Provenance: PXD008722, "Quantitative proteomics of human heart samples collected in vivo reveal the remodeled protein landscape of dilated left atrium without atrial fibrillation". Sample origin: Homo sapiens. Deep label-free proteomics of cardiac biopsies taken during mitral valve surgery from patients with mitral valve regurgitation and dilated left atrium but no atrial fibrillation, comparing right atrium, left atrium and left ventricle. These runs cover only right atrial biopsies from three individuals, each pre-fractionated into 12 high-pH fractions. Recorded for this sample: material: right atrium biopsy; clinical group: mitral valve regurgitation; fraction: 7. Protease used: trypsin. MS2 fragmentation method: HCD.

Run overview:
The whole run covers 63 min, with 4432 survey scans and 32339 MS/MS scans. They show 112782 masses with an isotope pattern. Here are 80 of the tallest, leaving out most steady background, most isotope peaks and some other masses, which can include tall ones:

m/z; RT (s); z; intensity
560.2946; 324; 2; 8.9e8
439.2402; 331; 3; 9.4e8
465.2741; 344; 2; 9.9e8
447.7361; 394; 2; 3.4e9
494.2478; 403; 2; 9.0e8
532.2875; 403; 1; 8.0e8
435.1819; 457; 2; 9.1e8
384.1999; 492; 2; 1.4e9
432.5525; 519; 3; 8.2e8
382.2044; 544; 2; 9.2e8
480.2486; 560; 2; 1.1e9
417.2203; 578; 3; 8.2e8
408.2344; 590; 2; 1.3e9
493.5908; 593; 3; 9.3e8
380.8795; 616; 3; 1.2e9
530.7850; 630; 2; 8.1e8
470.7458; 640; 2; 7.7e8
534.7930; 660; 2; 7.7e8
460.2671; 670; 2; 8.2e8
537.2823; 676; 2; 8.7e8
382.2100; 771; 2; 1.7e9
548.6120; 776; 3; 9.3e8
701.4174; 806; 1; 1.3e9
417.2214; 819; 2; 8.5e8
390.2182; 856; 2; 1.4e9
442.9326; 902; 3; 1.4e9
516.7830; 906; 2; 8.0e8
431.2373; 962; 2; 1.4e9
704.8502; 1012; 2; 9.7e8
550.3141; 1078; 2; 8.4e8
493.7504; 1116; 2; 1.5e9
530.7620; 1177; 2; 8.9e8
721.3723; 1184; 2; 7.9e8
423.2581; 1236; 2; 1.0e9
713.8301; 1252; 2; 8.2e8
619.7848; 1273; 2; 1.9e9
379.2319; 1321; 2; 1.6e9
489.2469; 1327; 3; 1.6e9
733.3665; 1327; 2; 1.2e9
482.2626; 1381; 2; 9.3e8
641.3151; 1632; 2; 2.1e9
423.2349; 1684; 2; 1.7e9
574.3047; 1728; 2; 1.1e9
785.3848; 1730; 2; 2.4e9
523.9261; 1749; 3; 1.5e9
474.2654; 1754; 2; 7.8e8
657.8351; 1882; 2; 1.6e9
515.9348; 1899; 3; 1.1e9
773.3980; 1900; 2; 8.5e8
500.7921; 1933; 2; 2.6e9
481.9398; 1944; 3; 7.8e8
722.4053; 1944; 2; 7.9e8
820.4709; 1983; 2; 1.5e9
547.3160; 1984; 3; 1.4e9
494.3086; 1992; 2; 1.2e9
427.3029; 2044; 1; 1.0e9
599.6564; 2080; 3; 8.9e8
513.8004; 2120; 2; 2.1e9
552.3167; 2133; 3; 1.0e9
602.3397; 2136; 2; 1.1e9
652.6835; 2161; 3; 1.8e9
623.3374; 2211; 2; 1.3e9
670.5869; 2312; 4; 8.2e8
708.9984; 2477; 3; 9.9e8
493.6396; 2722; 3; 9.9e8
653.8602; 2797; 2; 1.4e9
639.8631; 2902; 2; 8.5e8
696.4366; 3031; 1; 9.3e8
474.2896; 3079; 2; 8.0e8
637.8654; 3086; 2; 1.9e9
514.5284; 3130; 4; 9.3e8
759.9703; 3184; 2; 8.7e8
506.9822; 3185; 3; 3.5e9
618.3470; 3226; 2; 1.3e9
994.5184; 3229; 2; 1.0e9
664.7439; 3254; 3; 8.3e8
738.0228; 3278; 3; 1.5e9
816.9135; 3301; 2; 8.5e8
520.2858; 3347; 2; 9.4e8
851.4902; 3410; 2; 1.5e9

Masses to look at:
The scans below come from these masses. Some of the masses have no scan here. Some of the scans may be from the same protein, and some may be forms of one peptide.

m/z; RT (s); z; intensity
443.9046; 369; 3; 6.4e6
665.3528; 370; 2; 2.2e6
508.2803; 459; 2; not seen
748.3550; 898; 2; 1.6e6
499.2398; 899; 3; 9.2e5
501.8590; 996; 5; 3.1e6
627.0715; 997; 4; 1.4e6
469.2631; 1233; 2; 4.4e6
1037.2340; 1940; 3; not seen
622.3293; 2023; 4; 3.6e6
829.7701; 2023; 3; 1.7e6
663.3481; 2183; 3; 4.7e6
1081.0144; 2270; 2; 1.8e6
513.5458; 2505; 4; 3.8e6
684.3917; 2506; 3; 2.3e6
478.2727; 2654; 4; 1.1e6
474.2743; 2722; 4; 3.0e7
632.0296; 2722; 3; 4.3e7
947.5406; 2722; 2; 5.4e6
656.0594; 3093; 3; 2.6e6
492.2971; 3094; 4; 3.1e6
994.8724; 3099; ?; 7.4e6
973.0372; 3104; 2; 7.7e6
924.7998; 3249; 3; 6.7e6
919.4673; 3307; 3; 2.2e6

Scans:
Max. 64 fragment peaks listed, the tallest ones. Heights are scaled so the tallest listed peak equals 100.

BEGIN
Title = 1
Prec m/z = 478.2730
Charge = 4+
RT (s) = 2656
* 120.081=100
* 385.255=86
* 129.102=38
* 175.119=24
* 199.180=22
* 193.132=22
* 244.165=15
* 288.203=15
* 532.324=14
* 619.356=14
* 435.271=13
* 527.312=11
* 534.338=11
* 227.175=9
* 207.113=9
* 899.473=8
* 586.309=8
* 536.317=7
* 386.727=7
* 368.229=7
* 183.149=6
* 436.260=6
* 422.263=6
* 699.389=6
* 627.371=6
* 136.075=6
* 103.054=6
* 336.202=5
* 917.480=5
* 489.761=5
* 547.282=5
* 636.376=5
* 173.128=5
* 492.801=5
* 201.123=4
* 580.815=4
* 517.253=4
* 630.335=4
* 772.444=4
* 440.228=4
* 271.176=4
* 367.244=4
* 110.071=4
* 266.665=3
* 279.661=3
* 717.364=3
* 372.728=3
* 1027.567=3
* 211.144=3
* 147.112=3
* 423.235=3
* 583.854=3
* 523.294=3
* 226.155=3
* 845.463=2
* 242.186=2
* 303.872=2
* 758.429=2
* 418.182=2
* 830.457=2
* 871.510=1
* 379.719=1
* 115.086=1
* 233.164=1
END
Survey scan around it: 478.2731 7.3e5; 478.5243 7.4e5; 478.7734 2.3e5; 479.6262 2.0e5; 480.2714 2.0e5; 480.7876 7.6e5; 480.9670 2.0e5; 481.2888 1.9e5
ID: IIKP(+15.99)C(+57.02)NHVLSLSFPIR
Chance of being right: 0.45
Not ruled out: IIKPC(+57.02)NH(+15.99)VLSLSFPIR [0.30]
Positional isomers that this scan does not fully resolve.
Source protein: Glutamate dehydrogenase 1, mitochondrial (GLUD1, P00367) (or a close relative), if the peptide is right
Peaks accounted for, assuming the first: Imm-H (110.071) | Imm-F (120.081) | LS-CO internal (173.128) | y1 (175.119) | PI-CO internal (183.149) | y3^2+ (193.132) | a2 (199.180) | LS internal (201.123) | PI internal (211.144) | b2 (227.175) | IK internal (242.186) | y4^2+ (266.665) | y2-NH3 (271.176) | y2 (288.203) | y3-H2O (367.244) | y3-NH3 (368.229) | y3 (385.255) | b7^2+ (440.228) | b8^2+ (489.761) | y4 (532.324) | b10-H2O^2+ (580.815) | y5 (619.356)

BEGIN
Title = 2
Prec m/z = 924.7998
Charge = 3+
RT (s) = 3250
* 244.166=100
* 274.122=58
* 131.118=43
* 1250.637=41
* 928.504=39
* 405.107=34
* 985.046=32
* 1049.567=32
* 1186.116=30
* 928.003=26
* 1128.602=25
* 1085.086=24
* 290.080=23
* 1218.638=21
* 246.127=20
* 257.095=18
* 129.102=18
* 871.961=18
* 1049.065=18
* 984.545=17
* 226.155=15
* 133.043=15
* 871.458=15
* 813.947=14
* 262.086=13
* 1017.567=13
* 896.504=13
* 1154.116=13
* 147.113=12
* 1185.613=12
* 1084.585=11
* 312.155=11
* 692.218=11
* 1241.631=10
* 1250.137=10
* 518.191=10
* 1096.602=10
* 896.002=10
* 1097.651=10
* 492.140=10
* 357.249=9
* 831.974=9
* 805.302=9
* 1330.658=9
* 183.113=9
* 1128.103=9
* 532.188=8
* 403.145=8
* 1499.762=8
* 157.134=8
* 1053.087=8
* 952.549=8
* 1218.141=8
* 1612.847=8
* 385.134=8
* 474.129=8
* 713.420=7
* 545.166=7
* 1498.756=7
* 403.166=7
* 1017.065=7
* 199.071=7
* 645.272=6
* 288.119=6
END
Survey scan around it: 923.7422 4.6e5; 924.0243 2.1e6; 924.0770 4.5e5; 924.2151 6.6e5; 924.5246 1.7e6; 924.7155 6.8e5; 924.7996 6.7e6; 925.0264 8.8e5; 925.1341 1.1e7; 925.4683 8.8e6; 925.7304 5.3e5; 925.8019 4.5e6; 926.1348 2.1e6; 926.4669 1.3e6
ID: IC(+57.02)EDSAEILDSDVLDRPLNIM(+15.99)IPK
Chance of being right: 0.99
Not ruled out: none close
Source protein: Transportin-1 (TNPO1, Q92973)
Peaks accounted for: y1-H2O (129.102) | Imm-C(cam) (133.043) | y1 (147.113) | y2-H2O (226.155) | y2 (244.166) | a2 (246.127) | b2 (274.122) | SAE internal (288.119) | y3 (357.249) | EDSA internal (403.145) | b3 (403.166) | C(+57.02)ED internal (405.107) | C(+57.02)EDS internal (492.140) | b4 (518.191) | b7 (805.302) | y14^2+ (813.947) | y15^2+ (871.458) | y15^2+ M+1 (871.961) | y16-CH4SO^2+ (896.002) | y16-CH4SO^2+ M+1 (896.504) | y16^2+ (928.003) | y16^2+ M+1 (928.504) | y17-CH4SO^2+ (952.549) | y17^2+ (984.545) | y17^2+ M+1 (985.046) | y18-CH4SO^2+ (1017.065) | y18-CH4SO^2+ M+1 (1017.567) | y18^2+ (1049.065) | y18^2+ M+1 (1049.567) | y19^2+ (1084.585) | y19^2+ M+1 (1085.086) | y9 (1097.651) | y20^2+ (1128.103) | y21^2+ (1185.613) | y21^2+ M+1 (1186.116) | y22-CH4SO^2+ (1218.141) | y22-CH4SO^2+ M+1 (1218.638) | y22-NH3^2+ (1241.631) | y22^2+ (1250.137)

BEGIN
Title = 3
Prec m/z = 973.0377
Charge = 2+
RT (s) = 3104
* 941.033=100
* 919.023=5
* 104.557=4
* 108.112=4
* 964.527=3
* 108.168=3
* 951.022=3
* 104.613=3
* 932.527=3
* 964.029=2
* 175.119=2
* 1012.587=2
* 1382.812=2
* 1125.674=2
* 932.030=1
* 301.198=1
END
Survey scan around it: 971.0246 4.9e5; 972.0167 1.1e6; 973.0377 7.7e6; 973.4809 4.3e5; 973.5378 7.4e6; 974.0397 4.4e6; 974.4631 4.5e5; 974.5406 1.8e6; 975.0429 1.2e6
ID: TRNTM(+15.99)SLLAANNLLAGLR
Chance of being right: 0.60
Not ruled out: none close
Source protein: Glyoxylate reductase/hydroxypyruvate reductase (GRHPR, Q9UBQ7), if the peptide is right
Peaks accounted for: y1 (175.119) | precursor-CH4SO^2+ (941.033) | precursor-H2O^2+ (964.029) | precursor-NH3^2+ (964.527) | y10 (1012.587) | y11 (1125.674)

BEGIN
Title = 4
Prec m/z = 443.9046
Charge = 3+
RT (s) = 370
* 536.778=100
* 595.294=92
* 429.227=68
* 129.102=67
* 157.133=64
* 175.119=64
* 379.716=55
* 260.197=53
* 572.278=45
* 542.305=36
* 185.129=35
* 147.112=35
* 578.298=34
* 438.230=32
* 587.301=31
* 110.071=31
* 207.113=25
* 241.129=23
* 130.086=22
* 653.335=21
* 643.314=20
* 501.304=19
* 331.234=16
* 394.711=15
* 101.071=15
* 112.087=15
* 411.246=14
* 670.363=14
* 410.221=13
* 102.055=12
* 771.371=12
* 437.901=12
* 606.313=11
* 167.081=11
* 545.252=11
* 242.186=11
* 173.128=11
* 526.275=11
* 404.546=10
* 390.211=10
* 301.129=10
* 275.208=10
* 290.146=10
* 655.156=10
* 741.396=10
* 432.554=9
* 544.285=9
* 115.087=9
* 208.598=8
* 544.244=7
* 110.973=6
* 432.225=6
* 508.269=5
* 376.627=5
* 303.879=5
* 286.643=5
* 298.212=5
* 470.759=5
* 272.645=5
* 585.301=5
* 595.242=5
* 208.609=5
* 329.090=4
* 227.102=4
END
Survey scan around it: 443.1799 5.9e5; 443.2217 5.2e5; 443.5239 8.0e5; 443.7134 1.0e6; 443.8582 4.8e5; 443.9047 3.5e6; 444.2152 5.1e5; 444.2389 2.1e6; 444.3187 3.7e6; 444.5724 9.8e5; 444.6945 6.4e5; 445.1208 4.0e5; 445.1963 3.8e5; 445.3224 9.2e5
ID: TRGQEAQLRDR
Chance of being right: 0.99
Not ruled out: none close
Source protein: Nuclear receptor-interacting protein 2 (NRIP2, Q9BQI9)
Peaks accounted for: Imm-Q (101.071) | Imm-E (102.055) | Imm-R-NH3 (112.087) | y1 (175.119) | b2-NH3 (241.129) | b5^2+ (286.643) | y2 (290.146) | y6^2+ (379.716) | y10^3+ (410.221) | precursor-H2O^3+ (437.901) | precursor-NH3^3+ (438.230) | y8^2+ (508.269) | y9^2+ (536.778) | y4-NH3 (542.305) | a5 (544.285) | b5 (572.278) | b10^2+ (578.298) | y10-NH3^2+ (606.313) | b6 (643.314) | y5-NH3 (670.363) | y6-NH3 (741.396) | b7 (771.371)

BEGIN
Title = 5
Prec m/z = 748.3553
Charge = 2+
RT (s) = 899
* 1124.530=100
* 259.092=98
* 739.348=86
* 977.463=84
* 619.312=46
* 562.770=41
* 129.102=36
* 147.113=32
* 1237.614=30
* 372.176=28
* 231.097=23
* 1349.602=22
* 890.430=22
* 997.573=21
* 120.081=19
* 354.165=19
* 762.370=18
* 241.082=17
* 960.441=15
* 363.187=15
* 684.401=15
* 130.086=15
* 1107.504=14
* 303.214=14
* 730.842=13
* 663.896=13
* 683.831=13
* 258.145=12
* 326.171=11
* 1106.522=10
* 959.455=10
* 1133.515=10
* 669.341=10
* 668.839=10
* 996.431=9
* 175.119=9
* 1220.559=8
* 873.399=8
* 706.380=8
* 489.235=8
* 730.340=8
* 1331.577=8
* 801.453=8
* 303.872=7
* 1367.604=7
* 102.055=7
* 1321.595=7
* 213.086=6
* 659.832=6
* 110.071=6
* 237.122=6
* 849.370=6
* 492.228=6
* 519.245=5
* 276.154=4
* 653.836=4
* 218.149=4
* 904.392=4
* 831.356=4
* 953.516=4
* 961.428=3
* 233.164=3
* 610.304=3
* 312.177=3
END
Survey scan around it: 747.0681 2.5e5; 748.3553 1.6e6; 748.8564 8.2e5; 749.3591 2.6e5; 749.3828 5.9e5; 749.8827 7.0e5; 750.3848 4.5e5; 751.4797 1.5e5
ID: EEIFSQNRESEK
Chance of being right: 0.99
Not ruled out: none close
Source protein: Myosin-14 (MYH14, Q7Z406)
Peaks accounted for: a1 (102.055) | Imm-F (120.081) | y1-H2O (129.102) | y1-NH3 (130.086) | y1 (147.113) | a2 (231.097) | b2-H2O (241.082) | y2-H2O (258.145) | b2 (259.092) | y2 (276.154) | b3-H2O (354.165) | y3 (363.187) | b3 (372.176) | y8^2+ (489.235) | y4 (492.228) | b4 (519.245) | y9^2+ (562.770) | y10-H2O^2+ (610.304) | y10^2+ (619.312) | y11^2+ (683.831) | precursor-H2O^2+ (739.348) | y6 (762.370) | b7-NH3 (831.356) | y7-NH3 (873.399) | y7 (890.430) | y8-H2O (959.455) | y8-NH3 (960.441) | y8 (977.463) | y9-H2O (1106.522) | y9-NH3 (1107.504) | y9 (1124.530) | b9 (1133.515) | b10 (1220.559) | y10 (1237.614) | a11 (1321.595) | b11-H2O (1331.577) | b11 (1349.602)

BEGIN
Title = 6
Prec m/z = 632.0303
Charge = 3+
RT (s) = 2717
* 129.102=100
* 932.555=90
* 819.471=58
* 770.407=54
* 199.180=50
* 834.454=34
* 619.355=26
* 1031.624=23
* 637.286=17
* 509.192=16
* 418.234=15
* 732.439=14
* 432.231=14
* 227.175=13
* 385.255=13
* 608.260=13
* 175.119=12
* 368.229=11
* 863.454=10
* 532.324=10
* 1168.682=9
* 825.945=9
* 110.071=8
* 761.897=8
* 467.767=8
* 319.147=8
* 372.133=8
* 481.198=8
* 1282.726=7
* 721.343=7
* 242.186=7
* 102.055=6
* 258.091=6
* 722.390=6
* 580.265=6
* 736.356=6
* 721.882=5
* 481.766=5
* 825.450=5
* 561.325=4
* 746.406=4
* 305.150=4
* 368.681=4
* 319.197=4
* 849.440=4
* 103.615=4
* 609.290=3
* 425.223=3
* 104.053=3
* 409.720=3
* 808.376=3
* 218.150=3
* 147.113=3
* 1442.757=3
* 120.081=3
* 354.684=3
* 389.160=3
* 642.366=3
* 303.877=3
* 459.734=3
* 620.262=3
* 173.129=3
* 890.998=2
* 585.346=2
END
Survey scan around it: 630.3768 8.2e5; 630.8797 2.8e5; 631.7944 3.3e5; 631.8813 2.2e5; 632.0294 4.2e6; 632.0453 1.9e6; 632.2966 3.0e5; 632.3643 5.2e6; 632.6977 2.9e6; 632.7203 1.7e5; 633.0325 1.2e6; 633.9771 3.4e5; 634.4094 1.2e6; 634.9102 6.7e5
ID: IIKPC(+57.02)NHVLSLSFPIR
Chance of being right: 0.99
Not ruled out: none close
Source protein: Glutamate dehydrogenase 1, mitochondrial (GLUD1, P00367) (or a close relative)
Peaks accounted for: Imm-H (110.071) | Imm-F (120.081) | y1 (175.119) | a2 (199.180) | b4-NH3^2+ (218.150) | b2 (227.175) | IK internal (242.186) | PC(+57.02) internal (258.091) | y3-NH3 (368.229) | PC(+57.02)N internal (372.133) | y3 (385.255) | b7^2+ (432.231) | b8^2+ (481.766) | PC(+57.02)NH internal (509.192) | y4 (532.324) | PC(+57.02)NHV internal (608.260) | y5 (619.355) | PC(+57.02)NHVL internal (721.343) | y12^2+ (721.882) | y12^2+ M+1 (722.390) | y6 (732.439) | b13-H2O^2+ (746.406) | y13-NH3^2+ (761.897) | y13^2+ (770.407) | y7 (819.471) | y14-H2O^2+ (825.450) | y14-NH3^2+ (825.945) | y14^2+ (834.454) | b7 (863.454) | y15^2+ (890.998) | y8 (932.555) | y9 (1031.624) | y10 (1168.682) | y11 (1282.726) | y12 (1442.757)

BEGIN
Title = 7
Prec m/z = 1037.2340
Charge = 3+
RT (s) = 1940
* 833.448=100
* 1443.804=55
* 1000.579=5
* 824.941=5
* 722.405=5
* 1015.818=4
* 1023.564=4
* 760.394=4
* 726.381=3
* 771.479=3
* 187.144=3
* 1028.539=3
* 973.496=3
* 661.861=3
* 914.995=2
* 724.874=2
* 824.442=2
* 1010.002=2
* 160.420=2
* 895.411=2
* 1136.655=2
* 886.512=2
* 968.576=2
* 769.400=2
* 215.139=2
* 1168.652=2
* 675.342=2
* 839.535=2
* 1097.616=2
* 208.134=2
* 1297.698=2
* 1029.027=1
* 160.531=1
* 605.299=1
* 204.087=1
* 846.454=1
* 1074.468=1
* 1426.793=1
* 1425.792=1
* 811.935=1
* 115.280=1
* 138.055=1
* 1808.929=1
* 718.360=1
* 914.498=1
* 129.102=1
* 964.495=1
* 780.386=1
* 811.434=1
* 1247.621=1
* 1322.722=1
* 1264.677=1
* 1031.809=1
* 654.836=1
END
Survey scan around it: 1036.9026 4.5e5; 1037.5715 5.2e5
ID: unassigned

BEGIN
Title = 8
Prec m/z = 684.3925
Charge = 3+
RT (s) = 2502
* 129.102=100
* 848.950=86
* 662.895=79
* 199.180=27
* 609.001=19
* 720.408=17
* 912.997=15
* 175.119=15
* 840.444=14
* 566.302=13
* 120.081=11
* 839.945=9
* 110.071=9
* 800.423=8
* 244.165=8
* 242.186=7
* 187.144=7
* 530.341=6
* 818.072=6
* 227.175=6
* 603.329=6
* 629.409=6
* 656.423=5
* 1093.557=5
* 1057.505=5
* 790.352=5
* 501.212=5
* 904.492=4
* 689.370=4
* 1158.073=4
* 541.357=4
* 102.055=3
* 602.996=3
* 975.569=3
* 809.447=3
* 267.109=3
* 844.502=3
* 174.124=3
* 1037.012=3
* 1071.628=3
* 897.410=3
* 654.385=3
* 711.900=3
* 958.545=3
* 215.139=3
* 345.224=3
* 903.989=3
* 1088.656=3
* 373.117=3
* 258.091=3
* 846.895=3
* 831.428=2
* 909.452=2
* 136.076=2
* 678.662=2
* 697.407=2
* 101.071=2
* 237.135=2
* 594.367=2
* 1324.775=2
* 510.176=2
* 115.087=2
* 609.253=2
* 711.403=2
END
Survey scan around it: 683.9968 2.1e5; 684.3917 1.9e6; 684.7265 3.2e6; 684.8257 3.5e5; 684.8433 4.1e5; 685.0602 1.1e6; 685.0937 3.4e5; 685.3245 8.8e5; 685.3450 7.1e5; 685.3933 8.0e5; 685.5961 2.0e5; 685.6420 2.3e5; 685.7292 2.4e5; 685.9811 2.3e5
Compared with scan 6, the neutral mass is about 157.09 Da heavier. Shared peaks include scan 6's b2 and y1. Moved by the same mass, divided by the ion's charge: that scan's y12^2+ to 800.423 (y13^2+ here), y13^2+ to 848.950 (y14^2+ here), y14^2+ to 912.997 (y15^2+ here).
ID: IIKPC(+57.02)N(+0.98)HVLSLSFPIRR
Chance of being right: 0.99
Not ruled out: none close
Source protein: Glutamate dehydrogenase 1, mitochondrial (GLUD1, P00367) (or a close relative)
Peaks accounted for: Imm-H (110.071) | Imm-F (120.081) | y1 (175.119) | a2 (199.180) | b2 (227.175) | HV internal (237.135) | IK internal (242.186) | PC(+57.02) internal (258.091) | PC(+57.02)N(+0.98) internal (373.117) | KPC(+57.02)N(+0.98) internal (501.212) | PC(+57.02)N(+0.98)H internal (510.176) | y4 (541.357) | y14^3+ (566.302) | y10^2+ (594.367) | y15^3+ (609.001) | y11-NH3^2+ (654.385) | y11^2+ (662.895) | y12-H2O^2+ (711.403) | y12-NH3^2+ (711.900) | y12^2+ (720.408) | y13^2+ (800.423) | y14-H2O^2+ (839.945) | y14-NH3^2+ (840.444) | y14^2+ (848.950) | y15-H2O^2+ (903.989) | y15-NH3^2+ (904.492) | y15^2+ (912.997) | y8-NH3 (958.545) | y8 (975.569) | y9-NH3 (1071.628) | y9 (1088.656) | y11 (1324.775)

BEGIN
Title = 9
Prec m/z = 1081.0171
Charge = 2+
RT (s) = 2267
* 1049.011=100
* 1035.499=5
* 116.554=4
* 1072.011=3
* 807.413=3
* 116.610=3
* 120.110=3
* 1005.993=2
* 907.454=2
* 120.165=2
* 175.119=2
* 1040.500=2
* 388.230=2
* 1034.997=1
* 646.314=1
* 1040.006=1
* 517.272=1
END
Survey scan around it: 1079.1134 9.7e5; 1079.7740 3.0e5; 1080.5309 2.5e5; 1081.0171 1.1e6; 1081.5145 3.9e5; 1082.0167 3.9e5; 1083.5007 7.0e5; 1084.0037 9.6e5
ID: AM(+15.99)EAEAAGLREQLEEEAAAR
Chance of being right: 0.90
Not ruled out: none close
Source protein: Myosin-14 (MYH14, Q7Z406)
Peaks accounted for: y1 (175.119) | y4 (388.230) | y5 (517.272) | y6 (646.314) | y15^2+ (807.413) | y17^2+ (907.454) | precursor-CH4SO^2+ (1049.011) | precursor-H2O^2+ (1072.011)

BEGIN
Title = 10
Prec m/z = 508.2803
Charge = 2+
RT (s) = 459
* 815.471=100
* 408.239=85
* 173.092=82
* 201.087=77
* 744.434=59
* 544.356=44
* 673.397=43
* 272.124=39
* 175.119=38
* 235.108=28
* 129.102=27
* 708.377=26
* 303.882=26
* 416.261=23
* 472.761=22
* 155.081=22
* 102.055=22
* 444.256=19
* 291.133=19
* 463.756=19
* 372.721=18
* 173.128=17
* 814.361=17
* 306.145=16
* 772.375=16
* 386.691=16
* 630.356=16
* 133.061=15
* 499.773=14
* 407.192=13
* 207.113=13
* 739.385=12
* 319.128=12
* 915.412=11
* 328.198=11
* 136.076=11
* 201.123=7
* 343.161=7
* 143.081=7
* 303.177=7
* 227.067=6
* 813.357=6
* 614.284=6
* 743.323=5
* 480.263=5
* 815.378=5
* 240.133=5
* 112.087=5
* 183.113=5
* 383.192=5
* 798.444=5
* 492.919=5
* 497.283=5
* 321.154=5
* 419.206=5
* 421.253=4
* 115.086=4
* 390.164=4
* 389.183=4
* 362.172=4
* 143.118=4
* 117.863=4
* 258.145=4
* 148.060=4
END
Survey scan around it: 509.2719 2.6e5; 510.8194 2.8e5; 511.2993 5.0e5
ID: AEAAEKLQR
Chance of being right: 0.99
Not ruled out: none close
Source protein: Myosin-14 (MYH14, Q7Z406)
Peaks accounted for: Imm-E (102.055) | Imm-R-NH3 (112.087) | AA-CO internal (115.086) | AA internal (143.081) | a2 (173.092) | y1 (175.119) | b2 (201.087) | EK-H2O internal (240.133) | EK internal (258.145) | b3 (272.124) | y2 (303.177) | y5-H2O^2+ (328.198) | b4 (343.161) | y6^2+ (372.721) | y7^2+ (408.239) | y3 (416.261) | y8-H2O^2+ (463.756) | y8^2+ (472.761) | y4 (544.356) | y5 (673.397) | y6 (744.434) | y7-NH3 (798.444) | y7 (815.471)

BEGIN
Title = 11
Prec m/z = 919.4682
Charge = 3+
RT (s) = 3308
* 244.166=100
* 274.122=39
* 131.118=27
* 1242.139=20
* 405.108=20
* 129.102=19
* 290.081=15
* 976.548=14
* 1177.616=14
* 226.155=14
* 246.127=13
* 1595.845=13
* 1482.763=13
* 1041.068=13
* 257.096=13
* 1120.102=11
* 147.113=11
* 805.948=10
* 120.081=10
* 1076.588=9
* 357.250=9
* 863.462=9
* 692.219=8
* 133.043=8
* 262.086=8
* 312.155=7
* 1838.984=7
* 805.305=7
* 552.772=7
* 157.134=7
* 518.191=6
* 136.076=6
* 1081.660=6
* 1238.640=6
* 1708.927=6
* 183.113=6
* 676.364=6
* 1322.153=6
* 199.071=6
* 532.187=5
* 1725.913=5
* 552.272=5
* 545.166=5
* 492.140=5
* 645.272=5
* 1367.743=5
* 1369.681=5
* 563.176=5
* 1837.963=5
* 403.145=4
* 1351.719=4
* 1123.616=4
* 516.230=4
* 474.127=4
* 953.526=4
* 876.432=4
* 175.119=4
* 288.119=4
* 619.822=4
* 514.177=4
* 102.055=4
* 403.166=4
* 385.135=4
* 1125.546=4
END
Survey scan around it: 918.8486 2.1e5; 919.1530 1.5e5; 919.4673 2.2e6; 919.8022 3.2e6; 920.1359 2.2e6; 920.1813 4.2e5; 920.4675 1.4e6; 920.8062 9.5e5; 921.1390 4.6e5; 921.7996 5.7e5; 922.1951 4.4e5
Relative to scan 2, this peptide measures about 15.99 Da lighter. Shared peaks include scan 2's b2, b3, b4, b7, y1, y2 and y3. Moved by the same mass, divided by the ion's charge: scan 2's y9 to 1081.660, y14^2+ to 805.948, y15^2+ to 863.462, y17^2+ to 976.548, y18^2+ to 1041.068.
ID: IC(+57.02)EDSAEILDSDVLDRPLNIMIPK
Chance of being right: 0.99
Not ruled out: none close
Source protein: Transportin-1 (TNPO1, Q92973)
Peaks accounted for: Imm-E (102.055) | y1-H2O (129.102) | Imm-C(cam) (133.043) | y1 (147.113) | y2-H2O (226.155) | y2 (244.166) | a2 (246.127) | C(+57.02)E-CO internal (262.086) | b2 (274.122) | SAE internal (288.119) | C(+57.02)E internal (290.081) | y3 (357.250) | EDSA internal (403.145) | b3 (403.166) | C(+57.02)ED internal (405.108) | C(+57.02)EDS internal (492.140) | b4 (518.191) | b7 (805.305) | y14^2+ (805.948) | y15^2+ (863.462) | y17^2+ (976.548) | y18^2+ (1041.068) | y19^2+ (1076.588) | y9 (1081.660) | y20^2+ (1120.102) | y21^2+ (1177.616) | y22^2+ (1242.139) | y23^2+ (1322.153) | y15 (1725.913)

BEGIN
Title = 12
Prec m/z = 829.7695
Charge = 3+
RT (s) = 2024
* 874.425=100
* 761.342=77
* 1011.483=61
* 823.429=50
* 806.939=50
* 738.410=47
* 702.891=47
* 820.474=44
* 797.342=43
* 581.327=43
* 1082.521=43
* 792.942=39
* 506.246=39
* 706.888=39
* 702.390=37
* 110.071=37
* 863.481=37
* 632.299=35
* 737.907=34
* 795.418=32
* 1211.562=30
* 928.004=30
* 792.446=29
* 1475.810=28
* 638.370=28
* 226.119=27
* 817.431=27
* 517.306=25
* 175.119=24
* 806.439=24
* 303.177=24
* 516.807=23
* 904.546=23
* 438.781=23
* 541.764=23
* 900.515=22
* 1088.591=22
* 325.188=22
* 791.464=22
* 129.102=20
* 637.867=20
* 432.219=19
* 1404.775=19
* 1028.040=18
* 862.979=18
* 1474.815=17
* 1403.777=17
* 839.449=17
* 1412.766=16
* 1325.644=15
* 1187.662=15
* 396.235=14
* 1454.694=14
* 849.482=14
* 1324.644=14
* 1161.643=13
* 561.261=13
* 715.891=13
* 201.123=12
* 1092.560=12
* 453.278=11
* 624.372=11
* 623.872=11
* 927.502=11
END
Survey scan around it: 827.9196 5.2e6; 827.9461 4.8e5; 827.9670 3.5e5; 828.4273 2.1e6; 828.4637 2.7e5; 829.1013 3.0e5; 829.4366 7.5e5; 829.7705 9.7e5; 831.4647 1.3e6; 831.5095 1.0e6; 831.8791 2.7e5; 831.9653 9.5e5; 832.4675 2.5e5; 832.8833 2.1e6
ID: KRLQQHIQELEAHLEAEEGAR as its M+2 isotope
Chance of being right: 0.99
Not ruled out: none close
Source protein: Myosin-14 (MYH14, Q7Z406)
Peaks accounted for: Imm-H (110.071) | y1 (175.119) | y3 (303.177) | b6^2+ (396.235) | y4 (432.219) | y9^2+ (506.246) | b8^2+ (516.807) | b8^2+ M+1 (517.306) | y10^2+ (541.764) | y5 (561.261) | b9^2+ (581.327) | y6 (632.299) | b10^2+ (637.867) | b10^2+ M+1 (638.370) | b11^2+ (702.390) | b11^2+ M+1 (702.891) | b12^2+ (737.907) | b12^2+ M+1 (738.410) | y7 (761.342) | b6 (791.464) | b13^2+ (806.439) | b13^2+ M+1 (806.939) | precursor-NH3^3+ (823.429) | b14^2+ (862.979) | b14^2+ M+1 (863.481) | y8 (874.425) | b7 (904.546) | b15^2+ (927.502) | b15^2+ M+1 (928.004) | y9 (1011.483) | y10 (1082.521) | b9 (1161.643) | y11 (1211.562) | y12 (1324.644) | y12 M+1 (1325.644) | b11 (1403.777) | b11 M+1 (1404.775) | b12 (1474.815) | b12 M+1 (1475.810)

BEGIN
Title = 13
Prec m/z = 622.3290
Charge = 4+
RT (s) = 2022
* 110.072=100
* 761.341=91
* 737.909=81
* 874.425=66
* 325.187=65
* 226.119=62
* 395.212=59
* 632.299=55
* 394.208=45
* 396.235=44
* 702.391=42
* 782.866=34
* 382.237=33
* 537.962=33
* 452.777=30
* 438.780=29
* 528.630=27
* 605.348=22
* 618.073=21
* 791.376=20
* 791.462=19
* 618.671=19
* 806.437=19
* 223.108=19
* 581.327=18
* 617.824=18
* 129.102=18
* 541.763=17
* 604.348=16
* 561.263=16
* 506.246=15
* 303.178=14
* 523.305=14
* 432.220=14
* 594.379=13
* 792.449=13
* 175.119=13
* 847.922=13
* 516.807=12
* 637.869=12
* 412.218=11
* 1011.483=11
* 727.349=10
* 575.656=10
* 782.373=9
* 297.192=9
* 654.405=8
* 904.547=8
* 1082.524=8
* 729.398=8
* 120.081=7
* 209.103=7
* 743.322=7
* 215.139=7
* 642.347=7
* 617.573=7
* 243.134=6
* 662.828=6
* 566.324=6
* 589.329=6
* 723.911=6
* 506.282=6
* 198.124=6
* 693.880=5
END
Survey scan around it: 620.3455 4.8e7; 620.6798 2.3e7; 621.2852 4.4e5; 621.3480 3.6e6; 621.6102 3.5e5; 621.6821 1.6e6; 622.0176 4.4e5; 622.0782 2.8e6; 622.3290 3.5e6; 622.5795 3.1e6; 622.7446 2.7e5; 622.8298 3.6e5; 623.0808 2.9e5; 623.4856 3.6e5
ID: KRLQQHIQELEAHLEAEEGAR as its M+1 isotope
Chance of being right: 0.99
Not ruled out: none close
Source protein: Myosin-14 (MYH14, Q7Z406)
Peaks accounted for: Imm-H (110.072) | y1 (175.119) | AH internal (209.103) | EL-CO internal (215.139) | EL internal (243.134) | y3 (303.178) | b6^2+ (396.235) | y4 (432.220) | b7^2+ (452.777) | y9^2+ (506.246) | b8^2+ (516.807) | b13^3+ (537.962) | y10^2+ (541.763) | y5 (561.263) | b14^3+ (575.656) | b9^2+ (581.327) | precursor-H2O^4+ (617.573) | precursor-NH3^4+ (617.824) | precursor-NH3^4+ M+1 (618.073) | b15^3+ (618.671) | y6 (632.299) | b10^2+ (637.869) | b16^3+ (642.347) | b5 (654.405) | y12^2+ (662.828) | b11-NH3^2+ (693.880) | b11^2+ (702.391) | y13^2+ (727.349) | b12-NH3^2+ (729.398) | b12^2+ (737.909) | y7 (761.341) | y14-H2O^2+ (782.373) | y14-NH3^2+ (782.866) | y14^2+ (791.376) | b6 (791.462) | b13^2+ (806.437) | y15^2+ (847.922) | y8 (874.425) | b7 (904.547) | y9 (1011.483) | y10 (1082.524)

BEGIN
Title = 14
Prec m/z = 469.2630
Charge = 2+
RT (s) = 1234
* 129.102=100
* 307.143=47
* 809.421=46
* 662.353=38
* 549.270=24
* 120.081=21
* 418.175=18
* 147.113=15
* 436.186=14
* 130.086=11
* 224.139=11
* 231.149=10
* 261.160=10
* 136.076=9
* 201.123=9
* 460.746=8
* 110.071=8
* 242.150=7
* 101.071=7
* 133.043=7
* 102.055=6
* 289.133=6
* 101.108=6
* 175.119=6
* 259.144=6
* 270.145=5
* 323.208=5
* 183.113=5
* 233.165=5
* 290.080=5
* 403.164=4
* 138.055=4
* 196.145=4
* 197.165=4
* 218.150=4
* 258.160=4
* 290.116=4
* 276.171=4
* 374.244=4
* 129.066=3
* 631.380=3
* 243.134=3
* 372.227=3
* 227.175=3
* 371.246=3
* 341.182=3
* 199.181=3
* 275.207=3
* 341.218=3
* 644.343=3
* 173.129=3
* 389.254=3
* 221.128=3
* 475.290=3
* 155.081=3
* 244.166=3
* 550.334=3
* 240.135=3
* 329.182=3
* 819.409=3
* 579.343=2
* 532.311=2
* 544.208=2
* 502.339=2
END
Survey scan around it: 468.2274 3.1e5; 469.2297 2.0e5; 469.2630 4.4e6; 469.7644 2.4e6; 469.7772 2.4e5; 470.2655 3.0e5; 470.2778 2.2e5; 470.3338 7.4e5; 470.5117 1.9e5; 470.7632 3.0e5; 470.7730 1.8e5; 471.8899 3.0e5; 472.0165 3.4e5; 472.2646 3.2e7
ID: KFLLEC(+57.02)K
Chance of being right: 0.99
Not ruled out: none close
Source protein: Eukaryotic translation initiation factor 4E-binding protein 3 (EIF4EBP3, O60516)
Peaks accounted for: a1 (101.108) | Imm-E (102.055) | Imm-F (120.081) | y1-H2O (129.102) | y1-NH3 (130.086) | Imm-C(cam) (133.043) | y1 (147.113) | LL-CO internal (199.181) | LL internal (227.175) | FL-CO internal (233.165) | LE internal (243.134) | b2-H2O (258.160) | b2-NH3 (259.144) | FL internal (261.160) | b2 (276.171) | y2-H2O (289.133) | EC(+57.02) internal (290.080) | y2-NH3 (290.116) | y2 (307.143) | b3-H2O (371.246) | b3-NH3 (372.227) | FLL internal (374.244) | b3 (389.254) | LEC(+57.02) internal (403.164) | y3-H2O (418.175) | y3 (436.186) | precursor-NH3^2+ (460.746) | b4 (502.339) | y4 (549.270) | b5 (631.380) | y5-H2O (644.343) | y5 (662.353) | y6 (809.421)

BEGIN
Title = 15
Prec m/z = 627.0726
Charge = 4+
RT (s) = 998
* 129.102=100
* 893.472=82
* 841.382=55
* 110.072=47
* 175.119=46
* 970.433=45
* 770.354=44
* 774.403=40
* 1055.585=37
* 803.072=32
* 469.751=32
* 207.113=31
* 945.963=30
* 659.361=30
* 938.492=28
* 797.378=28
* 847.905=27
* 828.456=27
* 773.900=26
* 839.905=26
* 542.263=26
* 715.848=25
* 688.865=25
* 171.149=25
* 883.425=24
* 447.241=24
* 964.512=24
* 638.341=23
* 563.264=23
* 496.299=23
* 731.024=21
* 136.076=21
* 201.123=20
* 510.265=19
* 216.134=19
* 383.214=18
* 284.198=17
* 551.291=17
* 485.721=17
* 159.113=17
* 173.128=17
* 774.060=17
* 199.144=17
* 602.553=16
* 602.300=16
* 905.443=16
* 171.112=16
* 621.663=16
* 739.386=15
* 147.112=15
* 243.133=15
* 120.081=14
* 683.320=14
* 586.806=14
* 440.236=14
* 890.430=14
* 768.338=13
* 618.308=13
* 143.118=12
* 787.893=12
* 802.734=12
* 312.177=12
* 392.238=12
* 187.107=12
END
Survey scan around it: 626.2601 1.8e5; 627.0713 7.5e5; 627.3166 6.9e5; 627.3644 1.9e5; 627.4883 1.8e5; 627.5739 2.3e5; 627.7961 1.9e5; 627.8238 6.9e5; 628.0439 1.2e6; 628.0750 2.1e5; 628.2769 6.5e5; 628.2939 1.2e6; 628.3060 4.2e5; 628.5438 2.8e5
ID: VSKGDKPVTYEEAHAPHYIAHR
Chance of being right: 0.99
Not ruled out: none close
Source protein: Small ribosomal subunit protein uS3m (MRPS24, Q96EL2)
Peaks accounted for: Imm-H (110.072) | Imm-Y (136.076) | a2 (159.113) | y1 (175.119) | b2 (187.107) | y2 (312.177) | y3 (383.214) | y7^2+ (447.241) | y4 (496.299) | y9^2+ (551.291) | y10^2+ (586.806) | y21^4+ (602.300) | y21^4+ M+1 (602.553) | y5 (659.361) | y12^2+ (715.848) | y19^3+ (731.024) | y13^2+ (797.378) | y21^3+ (802.734) | y21^3+ M+1 (803.072) | y14^2+ (847.905) | y7 (893.472) | y16^2+ (945.963) | y8 (964.512)

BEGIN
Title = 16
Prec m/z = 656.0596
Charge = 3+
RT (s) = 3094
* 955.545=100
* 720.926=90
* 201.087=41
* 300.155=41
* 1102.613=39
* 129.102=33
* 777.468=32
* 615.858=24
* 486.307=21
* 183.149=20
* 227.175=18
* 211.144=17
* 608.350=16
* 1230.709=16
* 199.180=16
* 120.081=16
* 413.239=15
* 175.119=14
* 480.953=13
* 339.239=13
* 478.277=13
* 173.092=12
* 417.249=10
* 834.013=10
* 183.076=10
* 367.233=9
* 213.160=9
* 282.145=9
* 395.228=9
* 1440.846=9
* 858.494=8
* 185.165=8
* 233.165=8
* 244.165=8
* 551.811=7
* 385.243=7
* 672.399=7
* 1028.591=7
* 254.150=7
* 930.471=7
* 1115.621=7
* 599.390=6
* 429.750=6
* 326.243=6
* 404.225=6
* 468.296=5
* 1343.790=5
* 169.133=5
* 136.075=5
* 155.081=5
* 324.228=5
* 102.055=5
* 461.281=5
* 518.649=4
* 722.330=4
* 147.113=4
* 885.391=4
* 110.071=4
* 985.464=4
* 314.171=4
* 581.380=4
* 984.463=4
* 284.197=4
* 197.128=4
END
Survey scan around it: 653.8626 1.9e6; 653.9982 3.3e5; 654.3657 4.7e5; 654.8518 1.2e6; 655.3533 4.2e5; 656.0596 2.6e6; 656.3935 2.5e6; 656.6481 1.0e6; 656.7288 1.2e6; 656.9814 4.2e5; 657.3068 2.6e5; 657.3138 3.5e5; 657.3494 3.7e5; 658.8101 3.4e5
ID: EAVILPIKFPHLFTGKR
Chance of being right: 0.99
Not ruled out: none close
Source protein: Vacuolar protein sorting-associated protein 4A (VPS4A, Q9UN37) (or a close relative)
Peaks accounted for: a1 (102.055) | Imm-H (110.071) | Imm-F (120.081) | a2 (173.092) | y1 (175.119) | b2-H2O (183.076) | LP-CO internal (183.149) | VI-CO internal (185.165) | IL-CO internal (199.180) | b2 (201.087) | LP internal (211.144) | VI internal (213.160) | IL internal (227.175) | b3-H2O (282.145) | AVI internal (284.197) | b3 (300.155) | ILP internal (324.228) | VIL internal (326.243) | PIK internal (339.239) | a4 (385.243) | b4-H2O (395.228) | b4 (413.239) | y7^2+ (429.750) | y4 (461.281) | y8^2+ (478.277) | PIKF internal (486.307) | y9^2+ (551.811) | y5 (608.350) | y10^2+ (615.858) | y11^2+ (672.399) | y12^2+ (720.926) | y13^2+ (777.468) | y14^2+ (834.013) | y7 (858.494) | y8 (955.545) | y9 (1102.613) | y10 (1230.709) | y11 (1343.790) | y12 (1440.846)

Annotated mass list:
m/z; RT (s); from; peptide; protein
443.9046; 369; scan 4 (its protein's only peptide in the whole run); TRGQEAQLRDR; NRIP2 (rests on one peptide)
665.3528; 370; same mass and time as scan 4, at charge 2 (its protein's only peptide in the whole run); TRGQEAQLRDR; NRIP2 (rests on one peptide)
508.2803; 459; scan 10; AEAAEKLQR; MYH14
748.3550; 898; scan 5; EEIFSQNRESEK; MYH14
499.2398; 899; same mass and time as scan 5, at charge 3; EEIFSQNRESEK; MYH14
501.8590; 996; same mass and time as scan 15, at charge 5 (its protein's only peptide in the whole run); VSKGDKPVTYEEAHAPHYIAHR; MRPS24 (rests on one peptide)
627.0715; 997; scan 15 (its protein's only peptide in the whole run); VSKGDKPVTYEEAHAPHYIAHR; MRPS24 (rests on one peptide)
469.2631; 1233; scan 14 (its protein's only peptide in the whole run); KFLLEC(+57.02)K; EIF4EBP3 (rests on one peptide)
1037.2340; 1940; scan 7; no label; -
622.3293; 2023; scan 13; KRLQQHIQELEAHLEAEEGAR as its M+1 isotope; MYH14
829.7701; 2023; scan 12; KRLQQHIQELEAHLEAEEGAR as its M+2 isotope; MYH14
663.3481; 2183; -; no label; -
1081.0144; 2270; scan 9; AM(+15.99)EAEAAGLREQLEEEAAAR; MYH14
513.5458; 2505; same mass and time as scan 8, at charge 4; IIKPC(+57.02)N(+0.98)HVLSLSFPIRR; GLUD1 (or a close relative)
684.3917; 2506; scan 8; IIKPC(+57.02)N(+0.98)HVLSLSFPIRR; GLUD1 (or a close relative)
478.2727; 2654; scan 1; IIKP(+15.99)C(+57.02)NHVLSLSFPIR (only a guess); GLUD1 (or a close relative), if the peptide is right
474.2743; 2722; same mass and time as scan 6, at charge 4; IIKPC(+57.02)NHVLSLSFPIR; GLUD1 (or a close relative)
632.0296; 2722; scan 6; IIKPC(+57.02)NHVLSLSFPIR; GLUD1 (or a close relative)
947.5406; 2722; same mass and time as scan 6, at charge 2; IIKPC(+57.02)NHVLSLSFPIR; GLUD1 (or a close relative)
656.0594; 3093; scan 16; EAVILPIKFPHLFTGKR; VPS4A (or a close relative)
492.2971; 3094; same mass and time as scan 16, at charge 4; EAVILPIKFPHLFTGKR; VPS4A (or a close relative)
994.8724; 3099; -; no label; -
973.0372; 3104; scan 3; TRNTM(+15.99)SLLAANNLLAGLR (uncertain); GRHPR, if the peptide is right
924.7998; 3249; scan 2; IC(+57.02)EDSAEILDSDVLDRPLNIM(+15.99)IPK; TNPO1
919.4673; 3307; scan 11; IC(+57.02)EDSAEILDSDVLDRPLNIMIPK; TNPO1

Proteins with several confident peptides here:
- Scans 5, 9, 10, 12 and 13: 4 peptides of Myosin-14 (MYH14, Q7Z406). These scans cover residues 963-983, 1293-1301, 1357-1376 and 1686-1697 of its 1995 residues.
- Scans 6 and 8: 2 peptides of Glutamate dehydrogenase 1, mitochondrial (GLUD1, P00367). These scans cover residues 108-124 of its 558 residues. Each could also come from a close relative. Scan 1 may belong here too.